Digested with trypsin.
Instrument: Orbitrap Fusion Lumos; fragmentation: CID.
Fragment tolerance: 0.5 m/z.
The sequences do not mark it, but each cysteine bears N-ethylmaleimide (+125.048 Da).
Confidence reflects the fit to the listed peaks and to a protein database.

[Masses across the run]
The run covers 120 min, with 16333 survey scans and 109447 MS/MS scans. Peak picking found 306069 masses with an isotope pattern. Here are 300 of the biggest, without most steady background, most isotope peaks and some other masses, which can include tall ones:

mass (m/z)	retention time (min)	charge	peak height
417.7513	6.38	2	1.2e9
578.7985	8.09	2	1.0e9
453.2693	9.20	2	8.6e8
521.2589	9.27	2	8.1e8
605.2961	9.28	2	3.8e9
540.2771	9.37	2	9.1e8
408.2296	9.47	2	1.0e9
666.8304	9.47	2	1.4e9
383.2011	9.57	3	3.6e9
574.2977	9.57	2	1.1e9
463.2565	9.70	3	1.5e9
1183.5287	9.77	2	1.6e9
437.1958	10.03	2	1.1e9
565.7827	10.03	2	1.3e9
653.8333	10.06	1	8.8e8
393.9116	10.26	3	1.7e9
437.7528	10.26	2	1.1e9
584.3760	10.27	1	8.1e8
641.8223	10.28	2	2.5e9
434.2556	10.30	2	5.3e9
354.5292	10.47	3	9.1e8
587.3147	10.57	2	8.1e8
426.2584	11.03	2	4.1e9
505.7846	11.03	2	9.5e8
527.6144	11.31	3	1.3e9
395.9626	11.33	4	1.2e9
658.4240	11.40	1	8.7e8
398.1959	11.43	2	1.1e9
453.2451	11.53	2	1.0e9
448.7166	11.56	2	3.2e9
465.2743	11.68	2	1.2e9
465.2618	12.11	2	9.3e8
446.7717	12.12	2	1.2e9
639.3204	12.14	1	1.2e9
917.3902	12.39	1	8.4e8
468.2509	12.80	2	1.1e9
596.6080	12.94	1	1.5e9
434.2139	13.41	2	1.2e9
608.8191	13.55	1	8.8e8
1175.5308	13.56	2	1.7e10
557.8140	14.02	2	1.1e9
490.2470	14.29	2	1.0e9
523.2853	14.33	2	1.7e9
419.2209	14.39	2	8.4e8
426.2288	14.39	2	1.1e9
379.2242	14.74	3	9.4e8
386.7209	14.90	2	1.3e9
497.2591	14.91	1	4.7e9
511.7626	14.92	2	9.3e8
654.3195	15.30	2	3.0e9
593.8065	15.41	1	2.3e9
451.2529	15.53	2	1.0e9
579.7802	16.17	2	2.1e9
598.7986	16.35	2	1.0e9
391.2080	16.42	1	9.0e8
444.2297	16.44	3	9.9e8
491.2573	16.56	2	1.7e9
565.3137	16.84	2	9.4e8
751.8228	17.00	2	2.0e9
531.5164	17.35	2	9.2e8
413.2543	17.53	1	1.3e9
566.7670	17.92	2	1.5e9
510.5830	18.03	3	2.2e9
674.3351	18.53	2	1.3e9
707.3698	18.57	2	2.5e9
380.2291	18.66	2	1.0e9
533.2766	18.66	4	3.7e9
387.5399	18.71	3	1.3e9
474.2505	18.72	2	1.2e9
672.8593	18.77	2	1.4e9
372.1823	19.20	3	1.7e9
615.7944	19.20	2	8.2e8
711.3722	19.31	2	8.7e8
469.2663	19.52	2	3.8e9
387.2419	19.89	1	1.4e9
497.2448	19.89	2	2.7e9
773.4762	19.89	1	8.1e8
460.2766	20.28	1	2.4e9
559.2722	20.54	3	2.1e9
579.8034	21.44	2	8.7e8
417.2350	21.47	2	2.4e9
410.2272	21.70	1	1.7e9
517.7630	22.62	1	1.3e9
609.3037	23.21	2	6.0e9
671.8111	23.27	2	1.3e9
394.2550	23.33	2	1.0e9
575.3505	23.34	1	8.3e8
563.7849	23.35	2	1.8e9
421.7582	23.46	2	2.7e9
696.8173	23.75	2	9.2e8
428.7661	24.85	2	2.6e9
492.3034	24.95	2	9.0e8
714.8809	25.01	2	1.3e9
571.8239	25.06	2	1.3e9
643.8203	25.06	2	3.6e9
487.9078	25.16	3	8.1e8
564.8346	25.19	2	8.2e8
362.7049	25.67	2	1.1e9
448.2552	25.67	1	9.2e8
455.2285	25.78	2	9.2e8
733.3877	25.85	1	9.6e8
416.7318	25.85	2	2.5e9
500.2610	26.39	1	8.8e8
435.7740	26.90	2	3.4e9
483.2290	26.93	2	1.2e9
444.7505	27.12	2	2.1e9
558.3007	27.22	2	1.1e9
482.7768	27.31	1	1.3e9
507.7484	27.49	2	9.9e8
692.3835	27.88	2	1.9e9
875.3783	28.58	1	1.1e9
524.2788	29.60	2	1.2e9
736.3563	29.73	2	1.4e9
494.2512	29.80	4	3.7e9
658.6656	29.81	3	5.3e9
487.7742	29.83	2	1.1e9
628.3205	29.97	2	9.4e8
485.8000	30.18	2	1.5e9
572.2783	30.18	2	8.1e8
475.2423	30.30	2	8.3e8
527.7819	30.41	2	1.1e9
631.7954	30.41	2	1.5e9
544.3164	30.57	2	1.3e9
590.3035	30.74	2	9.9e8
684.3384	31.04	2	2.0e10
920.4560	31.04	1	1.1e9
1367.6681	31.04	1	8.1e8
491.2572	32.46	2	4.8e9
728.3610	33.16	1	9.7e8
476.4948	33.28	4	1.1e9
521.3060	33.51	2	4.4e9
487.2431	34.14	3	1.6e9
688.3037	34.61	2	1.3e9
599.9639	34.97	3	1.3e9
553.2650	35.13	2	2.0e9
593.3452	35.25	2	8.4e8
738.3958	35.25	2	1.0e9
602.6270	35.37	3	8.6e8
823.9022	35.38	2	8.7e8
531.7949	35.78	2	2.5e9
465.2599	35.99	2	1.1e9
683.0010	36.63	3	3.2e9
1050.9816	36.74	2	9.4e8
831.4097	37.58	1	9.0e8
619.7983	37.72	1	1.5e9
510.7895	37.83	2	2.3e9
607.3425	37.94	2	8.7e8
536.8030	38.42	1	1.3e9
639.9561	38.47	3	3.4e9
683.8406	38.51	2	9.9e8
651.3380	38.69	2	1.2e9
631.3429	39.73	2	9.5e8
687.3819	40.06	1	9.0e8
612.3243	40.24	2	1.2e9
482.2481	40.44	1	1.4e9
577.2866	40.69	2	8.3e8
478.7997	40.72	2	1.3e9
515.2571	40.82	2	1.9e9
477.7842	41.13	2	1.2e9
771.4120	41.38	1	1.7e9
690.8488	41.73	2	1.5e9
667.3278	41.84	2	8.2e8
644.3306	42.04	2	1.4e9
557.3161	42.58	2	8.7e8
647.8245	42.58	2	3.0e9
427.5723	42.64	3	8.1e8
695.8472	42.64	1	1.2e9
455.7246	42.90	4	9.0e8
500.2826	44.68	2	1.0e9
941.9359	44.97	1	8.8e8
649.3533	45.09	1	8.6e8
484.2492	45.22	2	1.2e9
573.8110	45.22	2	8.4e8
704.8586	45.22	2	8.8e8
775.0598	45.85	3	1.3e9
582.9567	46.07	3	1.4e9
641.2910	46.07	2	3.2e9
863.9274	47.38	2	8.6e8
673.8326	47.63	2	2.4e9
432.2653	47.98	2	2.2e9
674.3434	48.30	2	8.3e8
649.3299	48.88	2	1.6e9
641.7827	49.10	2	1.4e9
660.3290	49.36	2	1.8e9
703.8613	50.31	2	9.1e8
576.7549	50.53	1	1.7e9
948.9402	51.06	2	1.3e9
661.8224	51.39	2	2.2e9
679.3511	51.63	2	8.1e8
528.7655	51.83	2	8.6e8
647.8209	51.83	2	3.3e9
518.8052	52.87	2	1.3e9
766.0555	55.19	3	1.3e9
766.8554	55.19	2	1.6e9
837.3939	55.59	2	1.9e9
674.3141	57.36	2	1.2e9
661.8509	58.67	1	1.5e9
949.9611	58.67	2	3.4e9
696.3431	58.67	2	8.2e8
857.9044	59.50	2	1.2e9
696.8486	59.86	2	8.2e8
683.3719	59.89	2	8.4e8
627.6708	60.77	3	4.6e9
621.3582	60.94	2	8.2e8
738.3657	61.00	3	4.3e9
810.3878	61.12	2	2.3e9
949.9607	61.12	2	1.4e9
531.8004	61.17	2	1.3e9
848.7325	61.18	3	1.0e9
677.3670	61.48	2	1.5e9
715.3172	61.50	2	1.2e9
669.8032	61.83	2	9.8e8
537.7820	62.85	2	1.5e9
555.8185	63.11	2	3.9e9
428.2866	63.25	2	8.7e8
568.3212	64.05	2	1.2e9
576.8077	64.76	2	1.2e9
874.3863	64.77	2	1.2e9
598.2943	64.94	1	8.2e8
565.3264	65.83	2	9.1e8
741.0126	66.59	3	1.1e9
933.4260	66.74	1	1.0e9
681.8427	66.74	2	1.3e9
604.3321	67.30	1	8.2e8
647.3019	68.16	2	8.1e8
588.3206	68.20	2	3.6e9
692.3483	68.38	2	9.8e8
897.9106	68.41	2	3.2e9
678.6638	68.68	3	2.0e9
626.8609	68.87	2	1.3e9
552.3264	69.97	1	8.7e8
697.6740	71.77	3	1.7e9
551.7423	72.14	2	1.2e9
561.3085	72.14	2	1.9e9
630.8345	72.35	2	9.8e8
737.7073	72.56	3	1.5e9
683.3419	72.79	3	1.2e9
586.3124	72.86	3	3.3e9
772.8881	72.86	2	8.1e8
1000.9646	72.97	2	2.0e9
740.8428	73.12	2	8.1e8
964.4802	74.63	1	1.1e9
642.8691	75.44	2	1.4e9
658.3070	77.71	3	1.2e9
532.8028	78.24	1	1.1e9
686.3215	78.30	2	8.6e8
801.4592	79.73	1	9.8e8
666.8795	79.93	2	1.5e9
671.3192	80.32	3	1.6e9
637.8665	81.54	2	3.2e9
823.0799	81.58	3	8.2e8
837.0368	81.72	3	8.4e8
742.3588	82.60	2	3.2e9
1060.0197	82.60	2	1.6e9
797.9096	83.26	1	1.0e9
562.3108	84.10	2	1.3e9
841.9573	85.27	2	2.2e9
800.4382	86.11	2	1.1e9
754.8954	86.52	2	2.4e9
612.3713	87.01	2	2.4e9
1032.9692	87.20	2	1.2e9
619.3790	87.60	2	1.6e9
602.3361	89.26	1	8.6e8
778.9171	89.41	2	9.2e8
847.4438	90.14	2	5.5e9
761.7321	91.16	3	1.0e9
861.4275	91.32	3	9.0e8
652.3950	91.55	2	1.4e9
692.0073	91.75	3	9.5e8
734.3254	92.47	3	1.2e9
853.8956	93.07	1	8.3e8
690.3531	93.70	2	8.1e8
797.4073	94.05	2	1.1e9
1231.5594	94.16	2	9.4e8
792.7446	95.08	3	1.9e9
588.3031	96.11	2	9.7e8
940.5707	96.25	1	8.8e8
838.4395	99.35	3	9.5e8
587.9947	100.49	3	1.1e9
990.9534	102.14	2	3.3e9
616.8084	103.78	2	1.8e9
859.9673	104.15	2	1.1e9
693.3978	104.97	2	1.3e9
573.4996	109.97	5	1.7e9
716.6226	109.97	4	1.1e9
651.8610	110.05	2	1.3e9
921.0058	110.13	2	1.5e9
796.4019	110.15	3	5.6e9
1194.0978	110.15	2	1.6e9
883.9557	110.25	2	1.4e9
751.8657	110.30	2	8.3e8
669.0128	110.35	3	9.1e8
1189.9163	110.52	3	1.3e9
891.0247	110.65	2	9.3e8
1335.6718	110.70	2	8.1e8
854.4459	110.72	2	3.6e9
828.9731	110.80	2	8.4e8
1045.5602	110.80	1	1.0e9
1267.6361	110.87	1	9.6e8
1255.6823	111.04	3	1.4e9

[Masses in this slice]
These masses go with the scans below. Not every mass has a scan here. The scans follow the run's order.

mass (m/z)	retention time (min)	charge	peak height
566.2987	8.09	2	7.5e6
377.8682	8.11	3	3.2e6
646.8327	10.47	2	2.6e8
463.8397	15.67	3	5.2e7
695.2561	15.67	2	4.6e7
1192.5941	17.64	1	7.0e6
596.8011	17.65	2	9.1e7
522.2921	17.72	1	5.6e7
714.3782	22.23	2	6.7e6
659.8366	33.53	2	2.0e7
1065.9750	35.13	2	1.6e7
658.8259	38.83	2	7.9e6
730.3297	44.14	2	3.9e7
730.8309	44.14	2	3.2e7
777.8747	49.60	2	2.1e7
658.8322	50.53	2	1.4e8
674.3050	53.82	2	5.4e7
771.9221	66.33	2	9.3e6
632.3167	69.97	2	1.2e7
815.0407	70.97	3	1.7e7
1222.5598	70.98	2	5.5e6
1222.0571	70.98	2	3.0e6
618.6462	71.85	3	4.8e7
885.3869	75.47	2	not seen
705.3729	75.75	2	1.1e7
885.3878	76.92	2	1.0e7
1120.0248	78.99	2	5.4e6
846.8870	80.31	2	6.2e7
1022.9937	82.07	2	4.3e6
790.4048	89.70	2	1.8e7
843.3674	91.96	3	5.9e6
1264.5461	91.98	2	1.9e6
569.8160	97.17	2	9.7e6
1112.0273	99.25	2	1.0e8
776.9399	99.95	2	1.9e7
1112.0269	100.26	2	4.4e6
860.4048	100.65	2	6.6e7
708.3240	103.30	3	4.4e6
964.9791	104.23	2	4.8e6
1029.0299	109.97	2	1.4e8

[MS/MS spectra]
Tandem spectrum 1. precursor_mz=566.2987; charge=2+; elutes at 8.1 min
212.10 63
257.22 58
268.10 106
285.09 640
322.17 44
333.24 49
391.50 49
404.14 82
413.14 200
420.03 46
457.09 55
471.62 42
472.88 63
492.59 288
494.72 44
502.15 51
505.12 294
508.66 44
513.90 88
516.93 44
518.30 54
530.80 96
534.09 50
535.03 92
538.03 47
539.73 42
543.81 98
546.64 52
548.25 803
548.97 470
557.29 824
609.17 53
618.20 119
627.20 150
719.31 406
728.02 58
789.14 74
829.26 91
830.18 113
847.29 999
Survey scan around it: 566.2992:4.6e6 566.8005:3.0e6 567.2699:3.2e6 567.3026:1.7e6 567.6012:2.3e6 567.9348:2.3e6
ID: FHQTITATGR [high, 99%]
Matched peaks: {"285.09": "b2", "404.14": "y4", "413.14": "b3", "492.59": "y9++", "505.12": "y5", "557.29": "parent-H2O++", "609.17": "b5-H2O", "618.20": "y6", "627.20": "b5", "719.31": "y7", "829.26": "y8-H2O", "847.29": "y8"}

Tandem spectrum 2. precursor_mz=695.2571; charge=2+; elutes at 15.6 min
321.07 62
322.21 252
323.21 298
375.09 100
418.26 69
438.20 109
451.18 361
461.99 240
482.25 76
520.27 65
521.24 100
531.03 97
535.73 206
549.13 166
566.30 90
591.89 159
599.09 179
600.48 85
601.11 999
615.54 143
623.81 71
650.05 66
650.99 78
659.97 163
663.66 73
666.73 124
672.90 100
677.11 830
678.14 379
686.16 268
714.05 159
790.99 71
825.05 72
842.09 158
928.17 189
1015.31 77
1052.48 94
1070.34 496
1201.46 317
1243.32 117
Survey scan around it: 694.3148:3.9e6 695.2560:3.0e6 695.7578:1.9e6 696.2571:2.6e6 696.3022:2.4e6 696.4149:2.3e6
ID: GMMCQDHSCK [high, 99%]
Matched peaks: {"375.09": "y2", "461.99": "y3", "520.27": "a4", "535.73": "y7++", "599.09": "y4", "601.11": "y8++", "666.73": "y9++", "686.16": "parent-H2O++", "714.05": "y5", "790.99": "b6", "825.05": "y6-NH3", "842.09": "y6", "928.17": "b7", "1015.31": "b8", "1070.34": "y7", "1201.46": "y8", "1243.32": "b9"}

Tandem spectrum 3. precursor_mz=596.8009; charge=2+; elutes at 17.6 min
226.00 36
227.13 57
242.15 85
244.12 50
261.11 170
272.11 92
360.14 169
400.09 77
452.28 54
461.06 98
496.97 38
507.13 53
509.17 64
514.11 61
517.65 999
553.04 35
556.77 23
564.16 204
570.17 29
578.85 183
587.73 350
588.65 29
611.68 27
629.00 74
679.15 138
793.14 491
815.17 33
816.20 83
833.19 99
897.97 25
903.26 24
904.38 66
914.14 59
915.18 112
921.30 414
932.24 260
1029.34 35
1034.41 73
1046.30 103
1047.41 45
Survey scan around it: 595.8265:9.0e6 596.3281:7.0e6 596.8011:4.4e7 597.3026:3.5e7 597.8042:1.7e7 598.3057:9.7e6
ID: SALQNDGFVNK [high, 99%]
Matched peaks: {"261.11": "y2", "272.11": "b3", "360.14": "y3", "400.09": "b4", "461.06": "y8++", "496.97": "b5-NH3", "507.13": "y4", "514.11": "b5", "517.65": "y9++", "564.16": "y5", "587.73": "parent-H2O++", "629.00": "b6", "679.15": "y6", "793.14": "y7", "815.17": "b8-H2O", "816.20": "b8-NH3", "833.19": "b8", "903.26": "y8-H2O", "915.18": "b9-NH3", "921.30": "y8", "932.24": "b9", "1029.34": "b10-NH3", "1034.41": "y9", "1046.30": "b10", "1047.41": "b10 M+1"}

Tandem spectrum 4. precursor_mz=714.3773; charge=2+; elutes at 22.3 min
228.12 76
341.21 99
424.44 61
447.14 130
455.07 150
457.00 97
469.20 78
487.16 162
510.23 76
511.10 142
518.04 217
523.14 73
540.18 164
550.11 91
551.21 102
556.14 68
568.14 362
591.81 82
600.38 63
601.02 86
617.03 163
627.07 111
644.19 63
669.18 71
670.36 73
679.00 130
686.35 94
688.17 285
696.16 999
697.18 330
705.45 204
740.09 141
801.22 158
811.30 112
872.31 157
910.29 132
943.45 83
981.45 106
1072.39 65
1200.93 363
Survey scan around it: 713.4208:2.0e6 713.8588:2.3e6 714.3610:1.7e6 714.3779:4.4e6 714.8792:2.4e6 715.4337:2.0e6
ID: VQQEAAIAVANADK [high, 99%]
Matched peaks: {"228.12": "b2", "447.14": "y4", "457.00": "a4", "518.04": "y5", "556.14": "b5", "591.81": "y12-H2O++", "601.02": "y12++", "617.03": "y6", "627.07": "b6", "670.36": "y7-H2O", "688.17": "y7", "705.45": "parent-H2O++", "740.09": "b7", "801.22": "y8", "811.30": "b8", "872.31": "y9", "910.29": "b9", "943.45": "y10", "981.45": "b10", "1072.39": "y11"}

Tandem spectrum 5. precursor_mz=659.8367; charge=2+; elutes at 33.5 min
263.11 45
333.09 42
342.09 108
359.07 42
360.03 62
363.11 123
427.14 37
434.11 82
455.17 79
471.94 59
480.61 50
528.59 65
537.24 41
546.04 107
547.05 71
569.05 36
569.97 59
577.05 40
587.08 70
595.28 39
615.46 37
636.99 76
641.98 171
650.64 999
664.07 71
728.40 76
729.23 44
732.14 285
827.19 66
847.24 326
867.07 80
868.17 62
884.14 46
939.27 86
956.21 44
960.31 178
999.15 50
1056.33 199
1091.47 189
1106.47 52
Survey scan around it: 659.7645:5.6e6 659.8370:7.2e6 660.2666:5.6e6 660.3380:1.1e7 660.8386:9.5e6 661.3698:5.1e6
ID: QVMLDGQLASEK [medium, 65%]; alternatively QVMLDGQIASEK [very low, 35%]
The sequence fits with Ile and with Leu.
Matched peaks under the best match: {"342.09": "b3-NH3", "359.07": "b3", "363.11": "y3", "434.11": "y4", "455.17": "b4-NH3", "471.94": "b4", "480.61": "y9++", "546.04": "y10++", "569.05": "b5-H2O", "569.97": "b5-NH3", "587.08": "b5", "650.64": "parent-H2O++", "732.14": "y7", "847.24": "y8", "939.27": "b9-NH3", "956.21": "b9", "960.31": "y9", "1091.47": "y10"}

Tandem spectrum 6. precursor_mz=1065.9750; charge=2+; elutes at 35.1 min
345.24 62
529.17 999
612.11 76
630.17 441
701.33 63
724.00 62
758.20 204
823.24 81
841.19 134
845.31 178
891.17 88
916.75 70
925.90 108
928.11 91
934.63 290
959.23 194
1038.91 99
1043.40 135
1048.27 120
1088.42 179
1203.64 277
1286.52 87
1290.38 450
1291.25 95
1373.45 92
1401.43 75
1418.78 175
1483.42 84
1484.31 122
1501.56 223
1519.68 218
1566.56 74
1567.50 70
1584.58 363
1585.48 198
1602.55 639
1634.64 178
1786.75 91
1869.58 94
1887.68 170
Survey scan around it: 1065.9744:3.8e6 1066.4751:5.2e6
ID: YVSFDTQSDENSGATPSTPK [high, 99%]
Matched peaks: {"345.24": "y3", "529.17": "y5", "612.11": "b5", "630.17": "y6", "701.33": "y7", "758.20": "y8", "823.24": "b7-H2O", "841.19": "b7", "845.31": "y9", "891.17": "y17++", "925.90": "y18-H2O++", "928.11": "b8", "934.63": "y18++", "959.23": "y10", "1043.40": "b9", "1088.42": "y11", "1203.64": "y12", "1286.52": "b11", "1290.38": "y13", "1291.25": "y13 M+1", "1373.45": "b12", "1401.43": "y14-NH3", "1418.78": "y14", "1483.42": "b14-H2O", "1484.31": "b14-NH3", "1501.56": "b14", "1519.68": "y15", "1584.58": "b15-H2O", "1602.55": "b15", "1634.64": "y16", "1786.75": "b17", "1869.58": "b18-H2O", "1887.68": "b18"}

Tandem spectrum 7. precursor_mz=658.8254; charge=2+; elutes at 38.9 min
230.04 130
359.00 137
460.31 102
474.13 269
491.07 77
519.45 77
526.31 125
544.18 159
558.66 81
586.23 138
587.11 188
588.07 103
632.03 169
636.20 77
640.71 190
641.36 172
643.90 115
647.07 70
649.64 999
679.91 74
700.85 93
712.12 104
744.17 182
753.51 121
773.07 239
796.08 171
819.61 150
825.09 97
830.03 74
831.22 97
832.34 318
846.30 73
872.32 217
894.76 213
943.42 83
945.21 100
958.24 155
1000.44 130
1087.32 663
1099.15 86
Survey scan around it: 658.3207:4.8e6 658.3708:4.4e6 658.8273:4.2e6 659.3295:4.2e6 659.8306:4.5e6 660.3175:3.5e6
ID: TQSGAVWLDPN(deam)K [fairly high, 95%]
Matched peaks: {"230.04": "b2", "359.00": "y3", "474.13": "y4", "544.18": "b6", "587.11": "y5", "649.64": "parent-H2O++", "712.12": "b7-H2O", "773.07": "y6", "872.32": "y7", "943.42": "y8", "958.24": "b9", "1000.44": "y9", "1087.32": "y10"}

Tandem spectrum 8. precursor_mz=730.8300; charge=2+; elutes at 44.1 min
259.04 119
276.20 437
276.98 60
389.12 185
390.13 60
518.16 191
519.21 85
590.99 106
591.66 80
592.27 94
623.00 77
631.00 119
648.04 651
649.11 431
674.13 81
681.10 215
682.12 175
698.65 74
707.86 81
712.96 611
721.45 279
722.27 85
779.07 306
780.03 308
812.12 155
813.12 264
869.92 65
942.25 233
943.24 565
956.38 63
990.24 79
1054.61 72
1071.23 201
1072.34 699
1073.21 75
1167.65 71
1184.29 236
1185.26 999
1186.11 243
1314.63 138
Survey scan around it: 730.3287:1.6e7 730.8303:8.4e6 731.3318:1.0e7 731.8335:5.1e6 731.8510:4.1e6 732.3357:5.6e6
ID: FQLEYMGSDN(deam)QK [medium, 70%]; alternatively FQLEYMGSDNQK picked at isotope +1 [very low, 20%]
A deamidated peptide is hard to tell from a heavier isotope of the unmodified one.
Matched peaks under the best match: {"259.04": "b2-NH3", "276.20": "b2", "389.12": "b3", "518.16": "b4", "519.21": "b4 M+1", "592.27": "y5", "631.00": "y6-H2O", "649.11": "y6", "681.10": "b5", "721.45": "parent-H2O++", "780.03": "y7", "812.12": "b6", "943.24": "y8", "956.38": "b8", "1071.23": "b9", "1072.34": "y9", "1073.21": "y9 M+1", "1185.26": "y10", "1186.11": "y10 M+1", "1314.63": "b11"}

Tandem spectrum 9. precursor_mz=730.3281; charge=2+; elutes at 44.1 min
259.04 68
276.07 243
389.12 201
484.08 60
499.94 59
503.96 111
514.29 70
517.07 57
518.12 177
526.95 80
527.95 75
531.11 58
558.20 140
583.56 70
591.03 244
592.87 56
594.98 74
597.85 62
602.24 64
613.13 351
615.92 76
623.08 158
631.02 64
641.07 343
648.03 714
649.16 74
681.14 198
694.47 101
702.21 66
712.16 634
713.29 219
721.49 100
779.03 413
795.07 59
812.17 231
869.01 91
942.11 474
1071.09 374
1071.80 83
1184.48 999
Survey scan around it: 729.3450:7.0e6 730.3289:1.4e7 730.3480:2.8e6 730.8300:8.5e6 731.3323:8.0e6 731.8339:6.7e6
ID: FQLEYMGSDNQK [high, 99%]
Matched peaks: {"259.04": "b2-NH3", "276.07": "b2", "389.12": "y3 or b3", "499.94": "b4-H2O", "503.96": "y4", "518.12": "b4", "583.56": "y10-H2O++", "591.03": "y5", "592.87": "y10++", "631.02": "y6-NH3", "648.03": "y6", "649.16": "y6 M+1", "681.14": "b5", "779.03": "y7", "795.07": "b6-NH3", "812.17": "b6", "869.01": "b7", "942.11": "y8", "1071.09": "y9", "1184.48": "y10"}

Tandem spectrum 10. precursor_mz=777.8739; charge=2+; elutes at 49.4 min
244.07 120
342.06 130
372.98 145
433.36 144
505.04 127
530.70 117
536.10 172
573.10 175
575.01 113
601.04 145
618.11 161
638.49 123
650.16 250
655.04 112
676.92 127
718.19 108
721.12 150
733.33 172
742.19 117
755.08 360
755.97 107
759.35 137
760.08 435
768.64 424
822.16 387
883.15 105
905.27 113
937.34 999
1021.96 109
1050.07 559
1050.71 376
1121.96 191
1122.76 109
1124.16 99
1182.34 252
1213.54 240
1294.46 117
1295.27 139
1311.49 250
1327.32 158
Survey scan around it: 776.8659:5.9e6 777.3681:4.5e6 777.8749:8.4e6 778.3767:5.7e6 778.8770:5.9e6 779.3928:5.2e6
ID: AGVNYLDTANYEPK [high, 99%]
Matched peaks: {"244.07": "y2", "342.06": "b4", "372.98": "y3", "505.04": "b5", "536.10": "y4", "601.04": "b6-NH3", "618.11": "b6", "650.16": "y5", "721.12": "y6", "733.33": "b7 or y13-H2O++", "742.19": "y13++", "768.64": "parent-H2O++", "822.16": "y7", "905.27": "b9", "937.34": "y8", "1050.07": "y9", "1182.34": "b11", "1213.54": "y10", "1294.46": "b12-NH3", "1311.49": "b12", "1327.32": "y11"}

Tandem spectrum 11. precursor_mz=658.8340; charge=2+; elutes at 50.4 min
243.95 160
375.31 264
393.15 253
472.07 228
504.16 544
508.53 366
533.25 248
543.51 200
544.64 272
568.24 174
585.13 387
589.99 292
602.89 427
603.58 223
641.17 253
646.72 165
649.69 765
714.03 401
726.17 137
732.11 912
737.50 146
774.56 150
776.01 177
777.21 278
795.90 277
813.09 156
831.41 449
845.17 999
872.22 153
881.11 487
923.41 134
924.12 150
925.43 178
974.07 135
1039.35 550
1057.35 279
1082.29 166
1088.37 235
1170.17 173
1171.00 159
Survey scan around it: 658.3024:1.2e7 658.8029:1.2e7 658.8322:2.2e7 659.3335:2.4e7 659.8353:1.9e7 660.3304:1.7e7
ID: LDNELEVEDLK [high, 99%]
Matched peaks: {"375.31": "y3", "472.07": "b4", "504.16": "y4", "544.64": "y9++", "568.24": "b5-NH3", "585.13": "b5", "649.69": "parent-H2O++", "714.03": "b6", "732.11": "y6", "813.09": "b7", "845.17": "y7", "1039.35": "b9-H2O", "1057.35": "b9", "1088.37": "y9", "1170.17": "b10", "1171.00": "b10 M+1"}

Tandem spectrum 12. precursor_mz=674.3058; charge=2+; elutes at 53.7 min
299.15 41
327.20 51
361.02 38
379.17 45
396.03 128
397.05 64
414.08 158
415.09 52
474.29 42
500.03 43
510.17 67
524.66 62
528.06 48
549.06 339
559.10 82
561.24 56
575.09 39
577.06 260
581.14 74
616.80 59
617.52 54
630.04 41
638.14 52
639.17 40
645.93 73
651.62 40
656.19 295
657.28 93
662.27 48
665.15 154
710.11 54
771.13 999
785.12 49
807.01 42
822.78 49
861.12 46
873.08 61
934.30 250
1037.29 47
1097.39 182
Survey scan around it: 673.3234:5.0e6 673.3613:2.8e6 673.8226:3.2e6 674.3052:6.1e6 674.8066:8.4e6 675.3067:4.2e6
ID: YSYYPGCTLR [fairly high, 90%]
Matched peaks: {"396.03": "b3-H2O", "414.08": "b3", "415.09": "b3 M+1", "549.06": "y8++ or a4", "559.10": "b4-H2O", "577.06": "b4", "656.19": "b5-H2O or y5-H2O", "665.15": "parent-H2O++", "771.13": "y6", "934.30": "y7", "1097.39": "y8"}

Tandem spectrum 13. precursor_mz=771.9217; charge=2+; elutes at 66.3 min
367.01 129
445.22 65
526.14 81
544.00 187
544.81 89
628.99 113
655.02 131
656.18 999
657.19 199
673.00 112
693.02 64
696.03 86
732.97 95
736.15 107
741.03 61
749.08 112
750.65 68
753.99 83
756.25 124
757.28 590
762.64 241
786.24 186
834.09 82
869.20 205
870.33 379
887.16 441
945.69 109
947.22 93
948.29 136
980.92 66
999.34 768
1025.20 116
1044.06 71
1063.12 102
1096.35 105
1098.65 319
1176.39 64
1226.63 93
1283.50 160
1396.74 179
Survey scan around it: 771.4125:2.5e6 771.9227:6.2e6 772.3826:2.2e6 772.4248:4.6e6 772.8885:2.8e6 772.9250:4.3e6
ID: SAASQVELTPEGIIK [high, 99%]
Matched peaks: {"445.22": "b5", "526.14": "b6-H2O", "544.00": "b6", "544.81": "b6 M+1", "655.02": "b7-H2O", "656.18": "y6", "657.19": "y6 M+1", "673.00": "b7", "693.02": "y13++", "757.28": "y7", "762.64": "parent-H2O++", "786.24": "b8", "869.20": "b9-H2O", "870.33": "y8", "887.16": "b9", "999.34": "y9", "1096.35": "b11-NH3", "1098.65": "y10", "1226.63": "y11", "1283.50": "b13", "1396.74": "b14"}

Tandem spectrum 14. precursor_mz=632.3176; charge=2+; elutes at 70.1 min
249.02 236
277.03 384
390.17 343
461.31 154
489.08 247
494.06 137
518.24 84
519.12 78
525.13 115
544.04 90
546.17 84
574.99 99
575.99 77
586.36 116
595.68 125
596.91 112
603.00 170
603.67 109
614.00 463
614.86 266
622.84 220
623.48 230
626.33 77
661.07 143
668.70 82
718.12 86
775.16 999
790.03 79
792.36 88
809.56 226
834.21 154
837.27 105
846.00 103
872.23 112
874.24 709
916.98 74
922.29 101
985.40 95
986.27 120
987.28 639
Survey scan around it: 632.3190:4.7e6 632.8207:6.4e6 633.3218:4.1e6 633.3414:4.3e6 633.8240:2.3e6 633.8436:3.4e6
ID: FELVGDPVEMK [fairly high, 95%]
Matched peaks: {"249.02": "a2", "277.03": "b2", "390.17": "b3", "489.08": "b4", "494.06": "y9++", "546.17": "b5", "603.00": "y5", "623.48": "parent-H2O++", "661.07": "b6", "718.12": "y6", "775.16": "y7", "874.24": "y8", "986.27": "b9", "987.28": "y9"}

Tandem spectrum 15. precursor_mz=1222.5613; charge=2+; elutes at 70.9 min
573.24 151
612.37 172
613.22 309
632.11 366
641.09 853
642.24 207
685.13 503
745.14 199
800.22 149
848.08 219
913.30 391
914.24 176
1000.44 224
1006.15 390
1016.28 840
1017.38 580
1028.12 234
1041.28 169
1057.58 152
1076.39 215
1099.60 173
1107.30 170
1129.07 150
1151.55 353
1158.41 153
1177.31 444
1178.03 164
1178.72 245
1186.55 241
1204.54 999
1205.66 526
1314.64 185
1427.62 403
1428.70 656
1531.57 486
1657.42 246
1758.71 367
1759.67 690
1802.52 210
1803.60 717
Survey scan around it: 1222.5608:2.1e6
ID: NREAGIPYDAQVTDIDYMEDK picked at isotope +1 [fairly high, 90%]
Matched peaks: {"613.22": "a6", "641.09": "b6", "642.24": "b6 M+1", "685.13": "y5", "800.22": "y6", "913.30": "y7", "914.24": "y7 M+1", "1016.28": "b9", "1017.38": "b9 M+1", "1028.12": "y8", "1129.07": "y9", "1314.64": "b12", "1427.62": "y12", "1758.71": "b16", "1802.52": "y15"}

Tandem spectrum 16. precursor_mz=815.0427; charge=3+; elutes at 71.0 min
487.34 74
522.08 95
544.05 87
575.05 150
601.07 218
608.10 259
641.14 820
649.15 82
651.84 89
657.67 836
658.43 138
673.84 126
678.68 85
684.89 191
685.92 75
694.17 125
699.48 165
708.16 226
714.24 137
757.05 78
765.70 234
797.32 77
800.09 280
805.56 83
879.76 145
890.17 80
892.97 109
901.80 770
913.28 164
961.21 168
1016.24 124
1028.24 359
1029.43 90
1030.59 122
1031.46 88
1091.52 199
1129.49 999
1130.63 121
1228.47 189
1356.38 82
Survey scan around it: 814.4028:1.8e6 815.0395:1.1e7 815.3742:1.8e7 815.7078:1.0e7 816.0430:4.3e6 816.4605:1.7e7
ID: NREAGIPYDAQVTDIDYMEDK [high, 99%]
Matched peaks: {"522.08": "y4", "544.05": "b10++", "608.10": "b11++", "641.14": "b6", "657.67": "b12++", "678.68": "y11++", "684.89": "y5", "685.92": "y5 M+1", "708.16": "b13++", "714.24": "y12++", "765.70": "b14++", "800.09": "y6", "879.76": "b16++", "892.97": "y15-H2O++", "901.80": "y15++", "913.28": "y7", "961.21": "b17++", "1016.24": "b9", "1028.24": "y8", "1029.43": "y8 M+1", "1091.52": "b19++", "1129.49": "y9", "1130.63": "y9 M+1", "1228.47": "y10", "1356.38": "y11"}

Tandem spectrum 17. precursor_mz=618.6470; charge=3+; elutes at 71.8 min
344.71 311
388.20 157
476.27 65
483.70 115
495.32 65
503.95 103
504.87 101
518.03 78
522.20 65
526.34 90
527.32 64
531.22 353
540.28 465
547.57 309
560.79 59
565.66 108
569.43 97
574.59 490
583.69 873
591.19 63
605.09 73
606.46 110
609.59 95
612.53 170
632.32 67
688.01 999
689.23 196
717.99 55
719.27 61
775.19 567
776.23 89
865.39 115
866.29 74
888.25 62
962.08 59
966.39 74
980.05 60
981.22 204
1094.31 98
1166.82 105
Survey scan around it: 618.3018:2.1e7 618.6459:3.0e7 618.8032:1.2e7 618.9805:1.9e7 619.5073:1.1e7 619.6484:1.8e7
ID: LTGHPMEVTLSPDMLGR [fairly high, 90%]
Matched peaks: {"344.71": "y6++", "388.20": "y7++", "476.27": "y4", "483.70": "b9++", "495.32": "y9++", "531.22": "b10-H2O++", "540.28": "b10++", "547.57": "y15+++", "583.69": "b11++", "591.19": "y5", "609.59": "y11++", "612.53": "parent-H2O+++", "632.32": "b12++", "688.01": "y6", "775.19": "y7", "776.23": "y7 M+1", "865.39": "b8", "866.29": "b8 M+1", "888.25": "y8", "966.39": "b9"}

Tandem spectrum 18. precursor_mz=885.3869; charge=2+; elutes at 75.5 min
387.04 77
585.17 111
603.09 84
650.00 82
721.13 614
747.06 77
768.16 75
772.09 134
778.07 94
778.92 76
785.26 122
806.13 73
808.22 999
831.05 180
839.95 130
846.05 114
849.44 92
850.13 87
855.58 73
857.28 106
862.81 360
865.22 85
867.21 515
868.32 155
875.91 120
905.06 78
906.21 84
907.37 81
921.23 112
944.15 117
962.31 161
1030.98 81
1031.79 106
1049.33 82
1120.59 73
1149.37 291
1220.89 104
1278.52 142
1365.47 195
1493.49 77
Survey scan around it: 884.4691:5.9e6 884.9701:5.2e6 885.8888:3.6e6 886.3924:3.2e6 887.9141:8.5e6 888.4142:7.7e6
ID: EFGASECISPQDFSK [high, 99%]
Matched peaks: {"387.04": "b4-H2O", "603.09": "b6-H2O", "721.13": "y6", "747.06": "y13++", "808.22": "y7", "831.05": "b7-H2O", "921.23": "y8", "944.15": "b8-H2O", "962.31": "b8", "1049.33": "b9", "1149.37": "y9", "1278.52": "y10", "1365.47": "y11", "1493.49": "y13"}

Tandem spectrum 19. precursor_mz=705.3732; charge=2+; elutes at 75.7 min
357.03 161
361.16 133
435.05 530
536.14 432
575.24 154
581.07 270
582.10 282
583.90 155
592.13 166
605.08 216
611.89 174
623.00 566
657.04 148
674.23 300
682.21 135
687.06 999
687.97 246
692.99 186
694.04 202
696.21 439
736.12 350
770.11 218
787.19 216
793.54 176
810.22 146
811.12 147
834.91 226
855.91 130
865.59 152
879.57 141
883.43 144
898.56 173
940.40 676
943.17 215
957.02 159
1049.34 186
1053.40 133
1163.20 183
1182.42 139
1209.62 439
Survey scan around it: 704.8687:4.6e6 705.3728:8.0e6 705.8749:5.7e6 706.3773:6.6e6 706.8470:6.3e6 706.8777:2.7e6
ID: INELGFISTPYR [high, 99%]
Matched peaks: {"357.03": "b3", "435.05": "y3", "536.14": "y4", "605.08": "y5-H2O", "623.00": "y5", "657.04": "b6-NH3", "674.23": "b6", "696.21": "parent-H2O++", "736.12": "y6", "770.11": "b7-NH3", "787.19": "b7", "883.43": "y7", "940.40": "y8", "1053.40": "y9", "1182.42": "y10"}

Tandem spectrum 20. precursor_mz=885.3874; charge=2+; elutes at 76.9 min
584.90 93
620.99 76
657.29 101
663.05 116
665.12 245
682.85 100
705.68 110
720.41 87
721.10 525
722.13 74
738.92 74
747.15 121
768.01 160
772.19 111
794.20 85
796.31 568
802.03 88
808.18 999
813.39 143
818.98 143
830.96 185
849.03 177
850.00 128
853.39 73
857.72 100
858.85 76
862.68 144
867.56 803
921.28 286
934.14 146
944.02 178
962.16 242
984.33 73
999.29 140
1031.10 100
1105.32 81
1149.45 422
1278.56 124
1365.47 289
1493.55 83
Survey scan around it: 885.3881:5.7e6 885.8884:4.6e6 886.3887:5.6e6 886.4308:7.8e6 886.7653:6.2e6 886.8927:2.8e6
The same precursor as scan 18. The peaks in common include scan 18's y6, y7, y8, y9, y10, y11, y13 and y13++.
ID: EFGASECISPQDFSK [high, 99%]
Matched peaks: {"620.99": "b6", "721.10": "y6", "722.13": "y6 M+1", "747.15": "y13++", "808.18": "y7", "849.03": "b7", "921.28": "y8", "962.16": "b8", "1031.10": "b9-H2O", "1149.45": "y9", "1278.56": "y10", "1365.47": "y11", "1493.55": "y13"}

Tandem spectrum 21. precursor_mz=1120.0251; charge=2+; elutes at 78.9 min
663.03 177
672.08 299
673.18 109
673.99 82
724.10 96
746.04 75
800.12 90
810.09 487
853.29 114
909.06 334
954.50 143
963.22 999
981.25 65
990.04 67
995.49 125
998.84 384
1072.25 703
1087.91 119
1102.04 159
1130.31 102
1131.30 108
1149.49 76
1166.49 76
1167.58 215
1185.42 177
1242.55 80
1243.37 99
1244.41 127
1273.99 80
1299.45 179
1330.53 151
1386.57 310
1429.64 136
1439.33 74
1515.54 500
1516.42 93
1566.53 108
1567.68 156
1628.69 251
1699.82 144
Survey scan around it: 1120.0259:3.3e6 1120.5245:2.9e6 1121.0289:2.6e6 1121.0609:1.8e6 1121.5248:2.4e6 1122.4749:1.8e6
ID: LEAPEAIESNIYVM(ox)TEEER [high, 99%]
Matched peaks: {"663.03": "y5", "724.10": "b7", "810.09": "y6", "853.29": "b8", "909.06": "y7", "954.50": "y16-H2O++", "963.22": "y16++", "990.04": "y17-H2O++", "998.84": "y17++", "1072.25": "y8", "1149.49": "b11-H2O", "1167.58": "b11", "1185.42": "y9", "1299.45": "y10", "1330.53": "b12", "1386.57": "y11", "1429.64": "b13", "1515.54": "y12", "1516.42": "y12 M+1", "1628.69": "y13", "1699.82": "y14"}

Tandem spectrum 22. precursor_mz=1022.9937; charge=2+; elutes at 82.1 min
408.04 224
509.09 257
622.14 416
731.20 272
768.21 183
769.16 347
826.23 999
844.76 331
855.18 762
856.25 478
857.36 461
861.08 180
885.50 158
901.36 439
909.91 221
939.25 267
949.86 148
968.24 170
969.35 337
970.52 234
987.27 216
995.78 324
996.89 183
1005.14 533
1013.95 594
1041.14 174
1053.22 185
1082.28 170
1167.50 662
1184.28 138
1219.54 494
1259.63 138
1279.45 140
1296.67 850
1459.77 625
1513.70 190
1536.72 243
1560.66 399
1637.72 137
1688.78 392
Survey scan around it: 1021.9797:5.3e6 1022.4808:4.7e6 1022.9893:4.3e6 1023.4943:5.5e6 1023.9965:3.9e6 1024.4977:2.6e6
ID: NELQTYENNLGFLTSSSK [low, 50%]; alternatively NEIQTYENNLGFLTSSSK [low, 50%]
The sequence fits with Ile and with Leu.
Matched peaks under the best match: {"408.04": "y4", "509.09": "y5", "622.14": "y6", "731.20": "b6-H2O", "769.16": "y7", "826.23": "y8", "844.76": "y15++", "861.08": "b7-NH3", "901.36": "y16++", "939.25": "y9", "1013.95": "parent-H2O++", "1053.22": "y10", "1167.50": "y11", "1219.54": "b10", "1259.63": "b11-NH3", "1279.45": "y12-NH3", "1296.67": "y12", "1459.77": "y13", "1536.72": "b13", "1560.66": "y14", "1637.72": "b14", "1688.78": "y15"}

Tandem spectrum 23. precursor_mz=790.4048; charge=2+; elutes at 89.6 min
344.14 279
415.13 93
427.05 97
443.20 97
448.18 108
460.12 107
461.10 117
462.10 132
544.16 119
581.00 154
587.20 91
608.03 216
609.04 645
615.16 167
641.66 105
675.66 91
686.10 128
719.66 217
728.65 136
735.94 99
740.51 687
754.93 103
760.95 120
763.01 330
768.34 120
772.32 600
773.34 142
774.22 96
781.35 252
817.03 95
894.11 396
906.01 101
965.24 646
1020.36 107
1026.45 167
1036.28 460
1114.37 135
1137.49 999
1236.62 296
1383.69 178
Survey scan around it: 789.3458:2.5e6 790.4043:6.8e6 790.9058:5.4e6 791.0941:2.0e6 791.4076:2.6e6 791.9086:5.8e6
ID: VPFVTAAMDTVTEAK [high, 99%]
Matched peaks: {"344.14": "b3", "415.13": "a4", "443.20": "b4", "448.18": "y4", "544.16": "b5", "587.20": "a6", "615.16": "b6", "686.10": "b7", "740.51": "y14++", "763.01": "y7", "781.35": "parent-H2O++", "817.03": "b8", "894.11": "y8", "965.24": "y9", "1036.28": "y10", "1114.37": "b11-H2O", "1137.49": "y11", "1236.62": "y12", "1383.69": "y13"}

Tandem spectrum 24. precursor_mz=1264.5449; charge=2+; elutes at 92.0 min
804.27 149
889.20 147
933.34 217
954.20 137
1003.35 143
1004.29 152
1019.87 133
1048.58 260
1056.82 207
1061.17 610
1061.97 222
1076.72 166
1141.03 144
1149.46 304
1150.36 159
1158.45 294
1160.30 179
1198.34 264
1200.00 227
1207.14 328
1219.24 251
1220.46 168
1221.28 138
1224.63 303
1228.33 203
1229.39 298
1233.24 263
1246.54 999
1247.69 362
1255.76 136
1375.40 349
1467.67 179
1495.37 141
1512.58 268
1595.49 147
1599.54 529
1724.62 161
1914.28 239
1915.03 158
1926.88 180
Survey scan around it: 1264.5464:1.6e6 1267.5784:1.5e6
ID: DWNWCVSHNTVGAELENASDR [high, 99%]
Matched peaks: {"804.27": "y7", "933.34": "y8", "1004.29": "y9", "1056.82": "y18++", "1061.17": "y10", "1160.30": "y11", "1207.14": "y20++", "1255.76": "parent-H2O++", "1375.40": "y13", "1467.67": "b11", "1512.58": "y14", "1595.49": "b13", "1599.54": "y15", "1724.62": "b14", "1926.88": "y17"}

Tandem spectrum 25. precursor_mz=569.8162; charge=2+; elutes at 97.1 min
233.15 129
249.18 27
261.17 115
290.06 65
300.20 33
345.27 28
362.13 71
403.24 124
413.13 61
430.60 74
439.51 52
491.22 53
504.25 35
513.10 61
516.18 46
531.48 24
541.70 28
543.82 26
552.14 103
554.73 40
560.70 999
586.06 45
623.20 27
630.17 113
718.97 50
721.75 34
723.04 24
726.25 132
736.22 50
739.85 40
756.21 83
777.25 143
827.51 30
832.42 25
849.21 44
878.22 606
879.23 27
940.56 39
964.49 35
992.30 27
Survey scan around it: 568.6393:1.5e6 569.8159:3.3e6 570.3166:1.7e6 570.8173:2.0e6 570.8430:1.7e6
ID: LFTFNILDR [high, 99%]
Matched peaks: {"233.15": "a2", "261.17": "b2", "290.06": "y2", "362.13": "b3", "403.24": "y3", "491.22": "b4-H2O", "513.10": "y8++", "516.18": "y4", "560.70": "parent-H2O++", "623.20": "b5", "630.17": "y5", "736.22": "b6", "777.25": "y6", "832.42": "b7-NH3", "849.21": "b7", "878.22": "y7", "879.23": "y7 M+1", "964.49": "b8"}

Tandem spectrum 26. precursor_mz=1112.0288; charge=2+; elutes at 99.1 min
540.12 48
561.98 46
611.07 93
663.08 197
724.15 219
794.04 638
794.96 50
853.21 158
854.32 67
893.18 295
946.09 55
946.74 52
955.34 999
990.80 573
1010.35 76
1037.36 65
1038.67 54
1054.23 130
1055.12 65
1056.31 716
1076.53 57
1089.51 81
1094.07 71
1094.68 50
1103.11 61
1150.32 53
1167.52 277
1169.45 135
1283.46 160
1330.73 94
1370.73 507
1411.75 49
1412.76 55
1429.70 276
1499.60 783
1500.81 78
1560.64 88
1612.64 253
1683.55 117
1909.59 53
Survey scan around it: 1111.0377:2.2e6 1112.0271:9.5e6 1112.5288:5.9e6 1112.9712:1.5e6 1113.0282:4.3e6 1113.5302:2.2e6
Relative to scan 21, the neutral mass is about 15.99 Da lighter. Recurring here: that scan's b7, b8, b11, b12, b13 and y5. Shifted by that mass: that scan's y6 to 794.04, y7 to 893.18, y8 to 1056.31, y9 to 1169.45, y10 to 1283.46.
ID: LEAPEAIESNIYVMTEEER [high, 99%]
Matched peaks: {"540.12": "b5", "561.98": "y4", "611.07": "b6", "663.08": "y5", "724.15": "b7", "794.04": "y6", "794.96": "y6 M+1", "853.21": "b8", "854.32": "b8 M+1", "893.18": "y7", "955.34": "y16++", "990.80": "y17++", "1037.36": "b10-NH3", "1054.23": "b10", "1055.12": "b10 M+1", "1056.31": "y8", "1103.11": "parent-H2O++", "1150.32": "b11-NH3", "1167.52": "b11", "1169.45": "y9", "1283.46": "y10", "1330.73": "b12", "1370.73": "y11", "1411.75": "b13-H2O", "1412.76": "b13-NH3", "1429.70": "b13", "1499.60": "y12", "1560.64": "b14", "1612.64": "y13", "1683.55": "y14", "1909.59": "y16"}

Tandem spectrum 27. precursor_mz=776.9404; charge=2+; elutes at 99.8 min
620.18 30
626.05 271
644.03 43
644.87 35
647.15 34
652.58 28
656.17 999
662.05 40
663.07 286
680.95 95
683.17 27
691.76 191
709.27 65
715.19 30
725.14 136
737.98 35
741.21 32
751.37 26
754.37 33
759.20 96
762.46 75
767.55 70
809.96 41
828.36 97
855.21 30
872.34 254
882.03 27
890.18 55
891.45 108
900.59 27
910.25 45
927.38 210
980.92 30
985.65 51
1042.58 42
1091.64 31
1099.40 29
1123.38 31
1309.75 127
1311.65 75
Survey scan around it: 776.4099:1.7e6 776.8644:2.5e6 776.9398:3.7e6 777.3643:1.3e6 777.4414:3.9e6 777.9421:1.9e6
ID: GLAPDGGLFVPVSVPK [high, 99%]
Matched peaks: {"626.05": "y6", "656.17": "y13++", "663.07": "b8-H2O", "691.76": "y14++", "725.14": "y7", "828.36": "b9", "872.34": "y8", "927.38": "b10", "985.65": "y9", "1042.58": "y10", "1123.38": "b12", "1309.75": "b14", "1311.65": "y13"}

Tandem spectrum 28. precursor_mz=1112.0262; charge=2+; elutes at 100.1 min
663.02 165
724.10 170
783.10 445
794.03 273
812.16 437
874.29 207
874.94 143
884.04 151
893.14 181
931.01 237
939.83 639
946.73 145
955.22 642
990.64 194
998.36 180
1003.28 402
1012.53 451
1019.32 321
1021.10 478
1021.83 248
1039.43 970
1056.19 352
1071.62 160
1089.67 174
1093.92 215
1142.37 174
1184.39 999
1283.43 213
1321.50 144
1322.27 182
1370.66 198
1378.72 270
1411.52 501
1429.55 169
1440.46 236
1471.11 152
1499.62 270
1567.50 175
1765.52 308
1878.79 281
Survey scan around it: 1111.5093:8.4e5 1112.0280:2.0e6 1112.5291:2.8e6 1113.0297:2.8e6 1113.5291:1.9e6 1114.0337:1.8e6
The same precursor as scan 26. Recurring here: scan 26's y5, y6, y7, y8, y10, y11, y12 and y16++.
ID: LEAPEAIESNIYVMTEEER [high, 99%]
Matched peaks: {"663.02": "y5", "724.10": "b7", "794.03": "y6", "893.14": "y7", "955.22": "y16++", "1056.19": "y8", "1283.43": "y10", "1370.66": "y11", "1411.52": "b13-H2O", "1429.55": "b13", "1499.62": "y12"}

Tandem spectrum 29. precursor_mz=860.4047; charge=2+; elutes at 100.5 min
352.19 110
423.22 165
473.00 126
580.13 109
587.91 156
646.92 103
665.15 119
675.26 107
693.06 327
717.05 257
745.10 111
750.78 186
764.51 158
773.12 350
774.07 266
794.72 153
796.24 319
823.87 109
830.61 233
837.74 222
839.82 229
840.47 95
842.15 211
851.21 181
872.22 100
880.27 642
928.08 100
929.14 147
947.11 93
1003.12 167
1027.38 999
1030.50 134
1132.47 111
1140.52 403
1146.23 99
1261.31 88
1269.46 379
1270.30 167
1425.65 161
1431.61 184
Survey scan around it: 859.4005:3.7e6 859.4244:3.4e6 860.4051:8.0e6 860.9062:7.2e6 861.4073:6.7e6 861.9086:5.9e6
ID: MYGVEIFYEDAINR [high, 99%]
Matched peaks: {"352.19": "b3", "423.22": "a4", "473.00": "y4", "580.13": "b5", "665.15": "a6", "675.26": "b6-H2O", "693.06": "b6", "717.05": "y6", "794.72": "y13++", "840.47": "b7", "851.21": "parent-H2O++", "880.27": "y7", "1003.12": "b8", "1027.38": "y8", "1132.47": "b9", "1140.52": "y9", "1269.46": "y10", "1270.30": "y10 M+1", "1425.65": "y12", "1431.61": "b12"}

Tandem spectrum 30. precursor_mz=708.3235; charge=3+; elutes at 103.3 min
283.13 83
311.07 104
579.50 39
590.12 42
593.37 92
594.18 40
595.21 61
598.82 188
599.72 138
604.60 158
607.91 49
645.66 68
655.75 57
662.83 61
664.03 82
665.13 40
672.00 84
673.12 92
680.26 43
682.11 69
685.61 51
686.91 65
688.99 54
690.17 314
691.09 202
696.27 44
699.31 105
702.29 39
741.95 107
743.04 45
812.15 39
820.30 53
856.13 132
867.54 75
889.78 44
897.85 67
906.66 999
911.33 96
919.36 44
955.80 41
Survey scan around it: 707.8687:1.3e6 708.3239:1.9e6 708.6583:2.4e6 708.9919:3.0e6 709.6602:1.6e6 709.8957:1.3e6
ID: YFTCATLPSYPYFHMR picked at isotope +1 [medium, 75%]
Matched peaks: {"283.13": "a2", "311.07": "b2", "604.60": "y14+++", "655.75": "y10++", "685.61": "b11++", "741.95": "y12++", "812.15": "b6", "856.13": "y13++", "906.66": "y14++"}

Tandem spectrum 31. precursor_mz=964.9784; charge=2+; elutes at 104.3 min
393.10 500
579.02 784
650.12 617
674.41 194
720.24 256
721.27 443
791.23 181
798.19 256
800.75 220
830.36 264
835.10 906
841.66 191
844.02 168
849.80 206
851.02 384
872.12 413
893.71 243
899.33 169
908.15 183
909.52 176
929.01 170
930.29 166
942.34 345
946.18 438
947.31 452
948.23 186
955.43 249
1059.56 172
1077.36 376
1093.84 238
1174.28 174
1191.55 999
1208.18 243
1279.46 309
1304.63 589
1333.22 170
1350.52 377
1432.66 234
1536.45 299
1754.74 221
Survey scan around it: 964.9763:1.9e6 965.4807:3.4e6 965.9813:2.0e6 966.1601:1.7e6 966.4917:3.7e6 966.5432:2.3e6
ID: SVFYQLNLENAAGEFAR [high, 99%]
Matched peaks: {"393.10": "y3", "579.02": "y5", "650.12": "y6", "720.24": "b6-H2O", "721.27": "y7", "798.19": "y14++", "835.10": "y8", "872.12": "y15++", "947.31": "b8-H2O or y9-NH3", "1077.36": "y10", "1174.28": "y11-NH3", "1191.55": "y11", "1279.46": "b11", "1304.63": "y12", "1350.52": "b12", "1432.66": "y13", "1536.45": "b14", "1754.74": "b16"}

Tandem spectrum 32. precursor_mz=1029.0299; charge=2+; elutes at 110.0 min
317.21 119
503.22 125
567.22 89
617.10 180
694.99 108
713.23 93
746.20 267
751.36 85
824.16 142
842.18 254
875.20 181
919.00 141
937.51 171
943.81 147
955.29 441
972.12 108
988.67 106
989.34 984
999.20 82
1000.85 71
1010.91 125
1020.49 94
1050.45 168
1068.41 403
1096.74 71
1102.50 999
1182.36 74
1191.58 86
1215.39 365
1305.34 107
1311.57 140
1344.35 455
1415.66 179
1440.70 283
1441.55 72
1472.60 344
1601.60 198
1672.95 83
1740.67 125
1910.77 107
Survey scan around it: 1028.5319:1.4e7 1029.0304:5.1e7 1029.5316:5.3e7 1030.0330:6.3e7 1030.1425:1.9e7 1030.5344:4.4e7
ID: GILTAEGAEIINEENWGLK [high, 99%]
Matched peaks: {"317.21": "y3", "503.22": "y4", "567.22": "b6-H2O", "617.10": "y5", "713.23": "b8", "746.20": "y6", "824.16": "b9-H2O", "842.18": "b9", "875.20": "y7", "937.51": "b10-H2O", "943.81": "y17++", "955.29": "b10", "989.34": "y8", "1000.85": "y18++", "1050.45": "b11-H2O", "1068.41": "b11", "1102.50": "y9", "1182.36": "b12", "1215.39": "y10", "1311.57": "b13", "1344.35": "y11", "1415.66": "y12", "1440.70": "b14", "1441.55": "b14 M+1", "1472.60": "y13", "1601.60": "y14", "1672.95": "y15", "1740.67": "b16", "1910.77": "b18"}

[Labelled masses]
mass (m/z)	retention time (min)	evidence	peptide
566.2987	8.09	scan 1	FHQTITATGR
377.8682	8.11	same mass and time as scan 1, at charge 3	FHQTITATGR
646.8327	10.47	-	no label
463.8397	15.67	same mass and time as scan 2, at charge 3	GMMCQDHSCK
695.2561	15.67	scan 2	GMMCQDHSCK
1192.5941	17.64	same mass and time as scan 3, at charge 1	SALQNDGFVNK
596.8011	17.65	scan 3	SALQNDGFVNK
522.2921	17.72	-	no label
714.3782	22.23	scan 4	VQQEAAIAVANADK
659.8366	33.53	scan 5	QVMLDGQLASEK (I or L uncertain)
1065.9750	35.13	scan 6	YVSFDTQSDENSGATPSTPK
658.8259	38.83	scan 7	TQSGAVWLDPN(deam)K
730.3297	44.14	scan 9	FQLEYMGSDNQK
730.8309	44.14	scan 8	FQLEYMGSDN(deam)QK (uncertain)
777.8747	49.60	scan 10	AGVNYLDTANYEPK
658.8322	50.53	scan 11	LDNELEVEDLK
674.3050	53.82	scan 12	YSYYPGCTLR
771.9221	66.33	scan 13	SAASQVELTPEGIIK
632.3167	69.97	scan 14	FELVGDPVEMK
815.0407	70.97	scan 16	NREAGIPYDAQVTDIDYMEDK
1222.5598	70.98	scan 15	NREAGIPYDAQVTDIDYMEDK picked at isotope +1
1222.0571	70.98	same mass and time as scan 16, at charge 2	NREAGIPYDAQVTDIDYMEDK
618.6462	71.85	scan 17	LTGHPMEVTLSPDMLGR
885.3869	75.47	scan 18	EFGASECISPQDFSK
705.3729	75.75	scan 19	INELGFISTPYR
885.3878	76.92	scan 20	EFGASECISPQDFSK
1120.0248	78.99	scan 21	LEAPEAIESNIYVM(ox)TEEER
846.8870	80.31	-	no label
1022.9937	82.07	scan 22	NELQTYENNLGFLTSSSK (I or L uncertain)
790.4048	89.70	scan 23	VPFVTAAMDTVTEAK
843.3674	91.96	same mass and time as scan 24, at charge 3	DWNWCVSHNTVGAELENASDR
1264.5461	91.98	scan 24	DWNWCVSHNTVGAELENASDR
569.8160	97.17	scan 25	LFTFNILDR
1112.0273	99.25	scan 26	LEAPEAIESNIYVMTEEER
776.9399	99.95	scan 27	GLAPDGGLFVPVSVPK
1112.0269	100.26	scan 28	LEAPEAIESNIYVMTEEER
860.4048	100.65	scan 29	MYGVEIFYEDAINR
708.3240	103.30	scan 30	YFTCATLPSYPYFHMR picked at isotope +1 (uncertain)
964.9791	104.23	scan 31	SVFYQLNLENAAGEFAR
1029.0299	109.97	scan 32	GILTAEGAEIINEENWGLK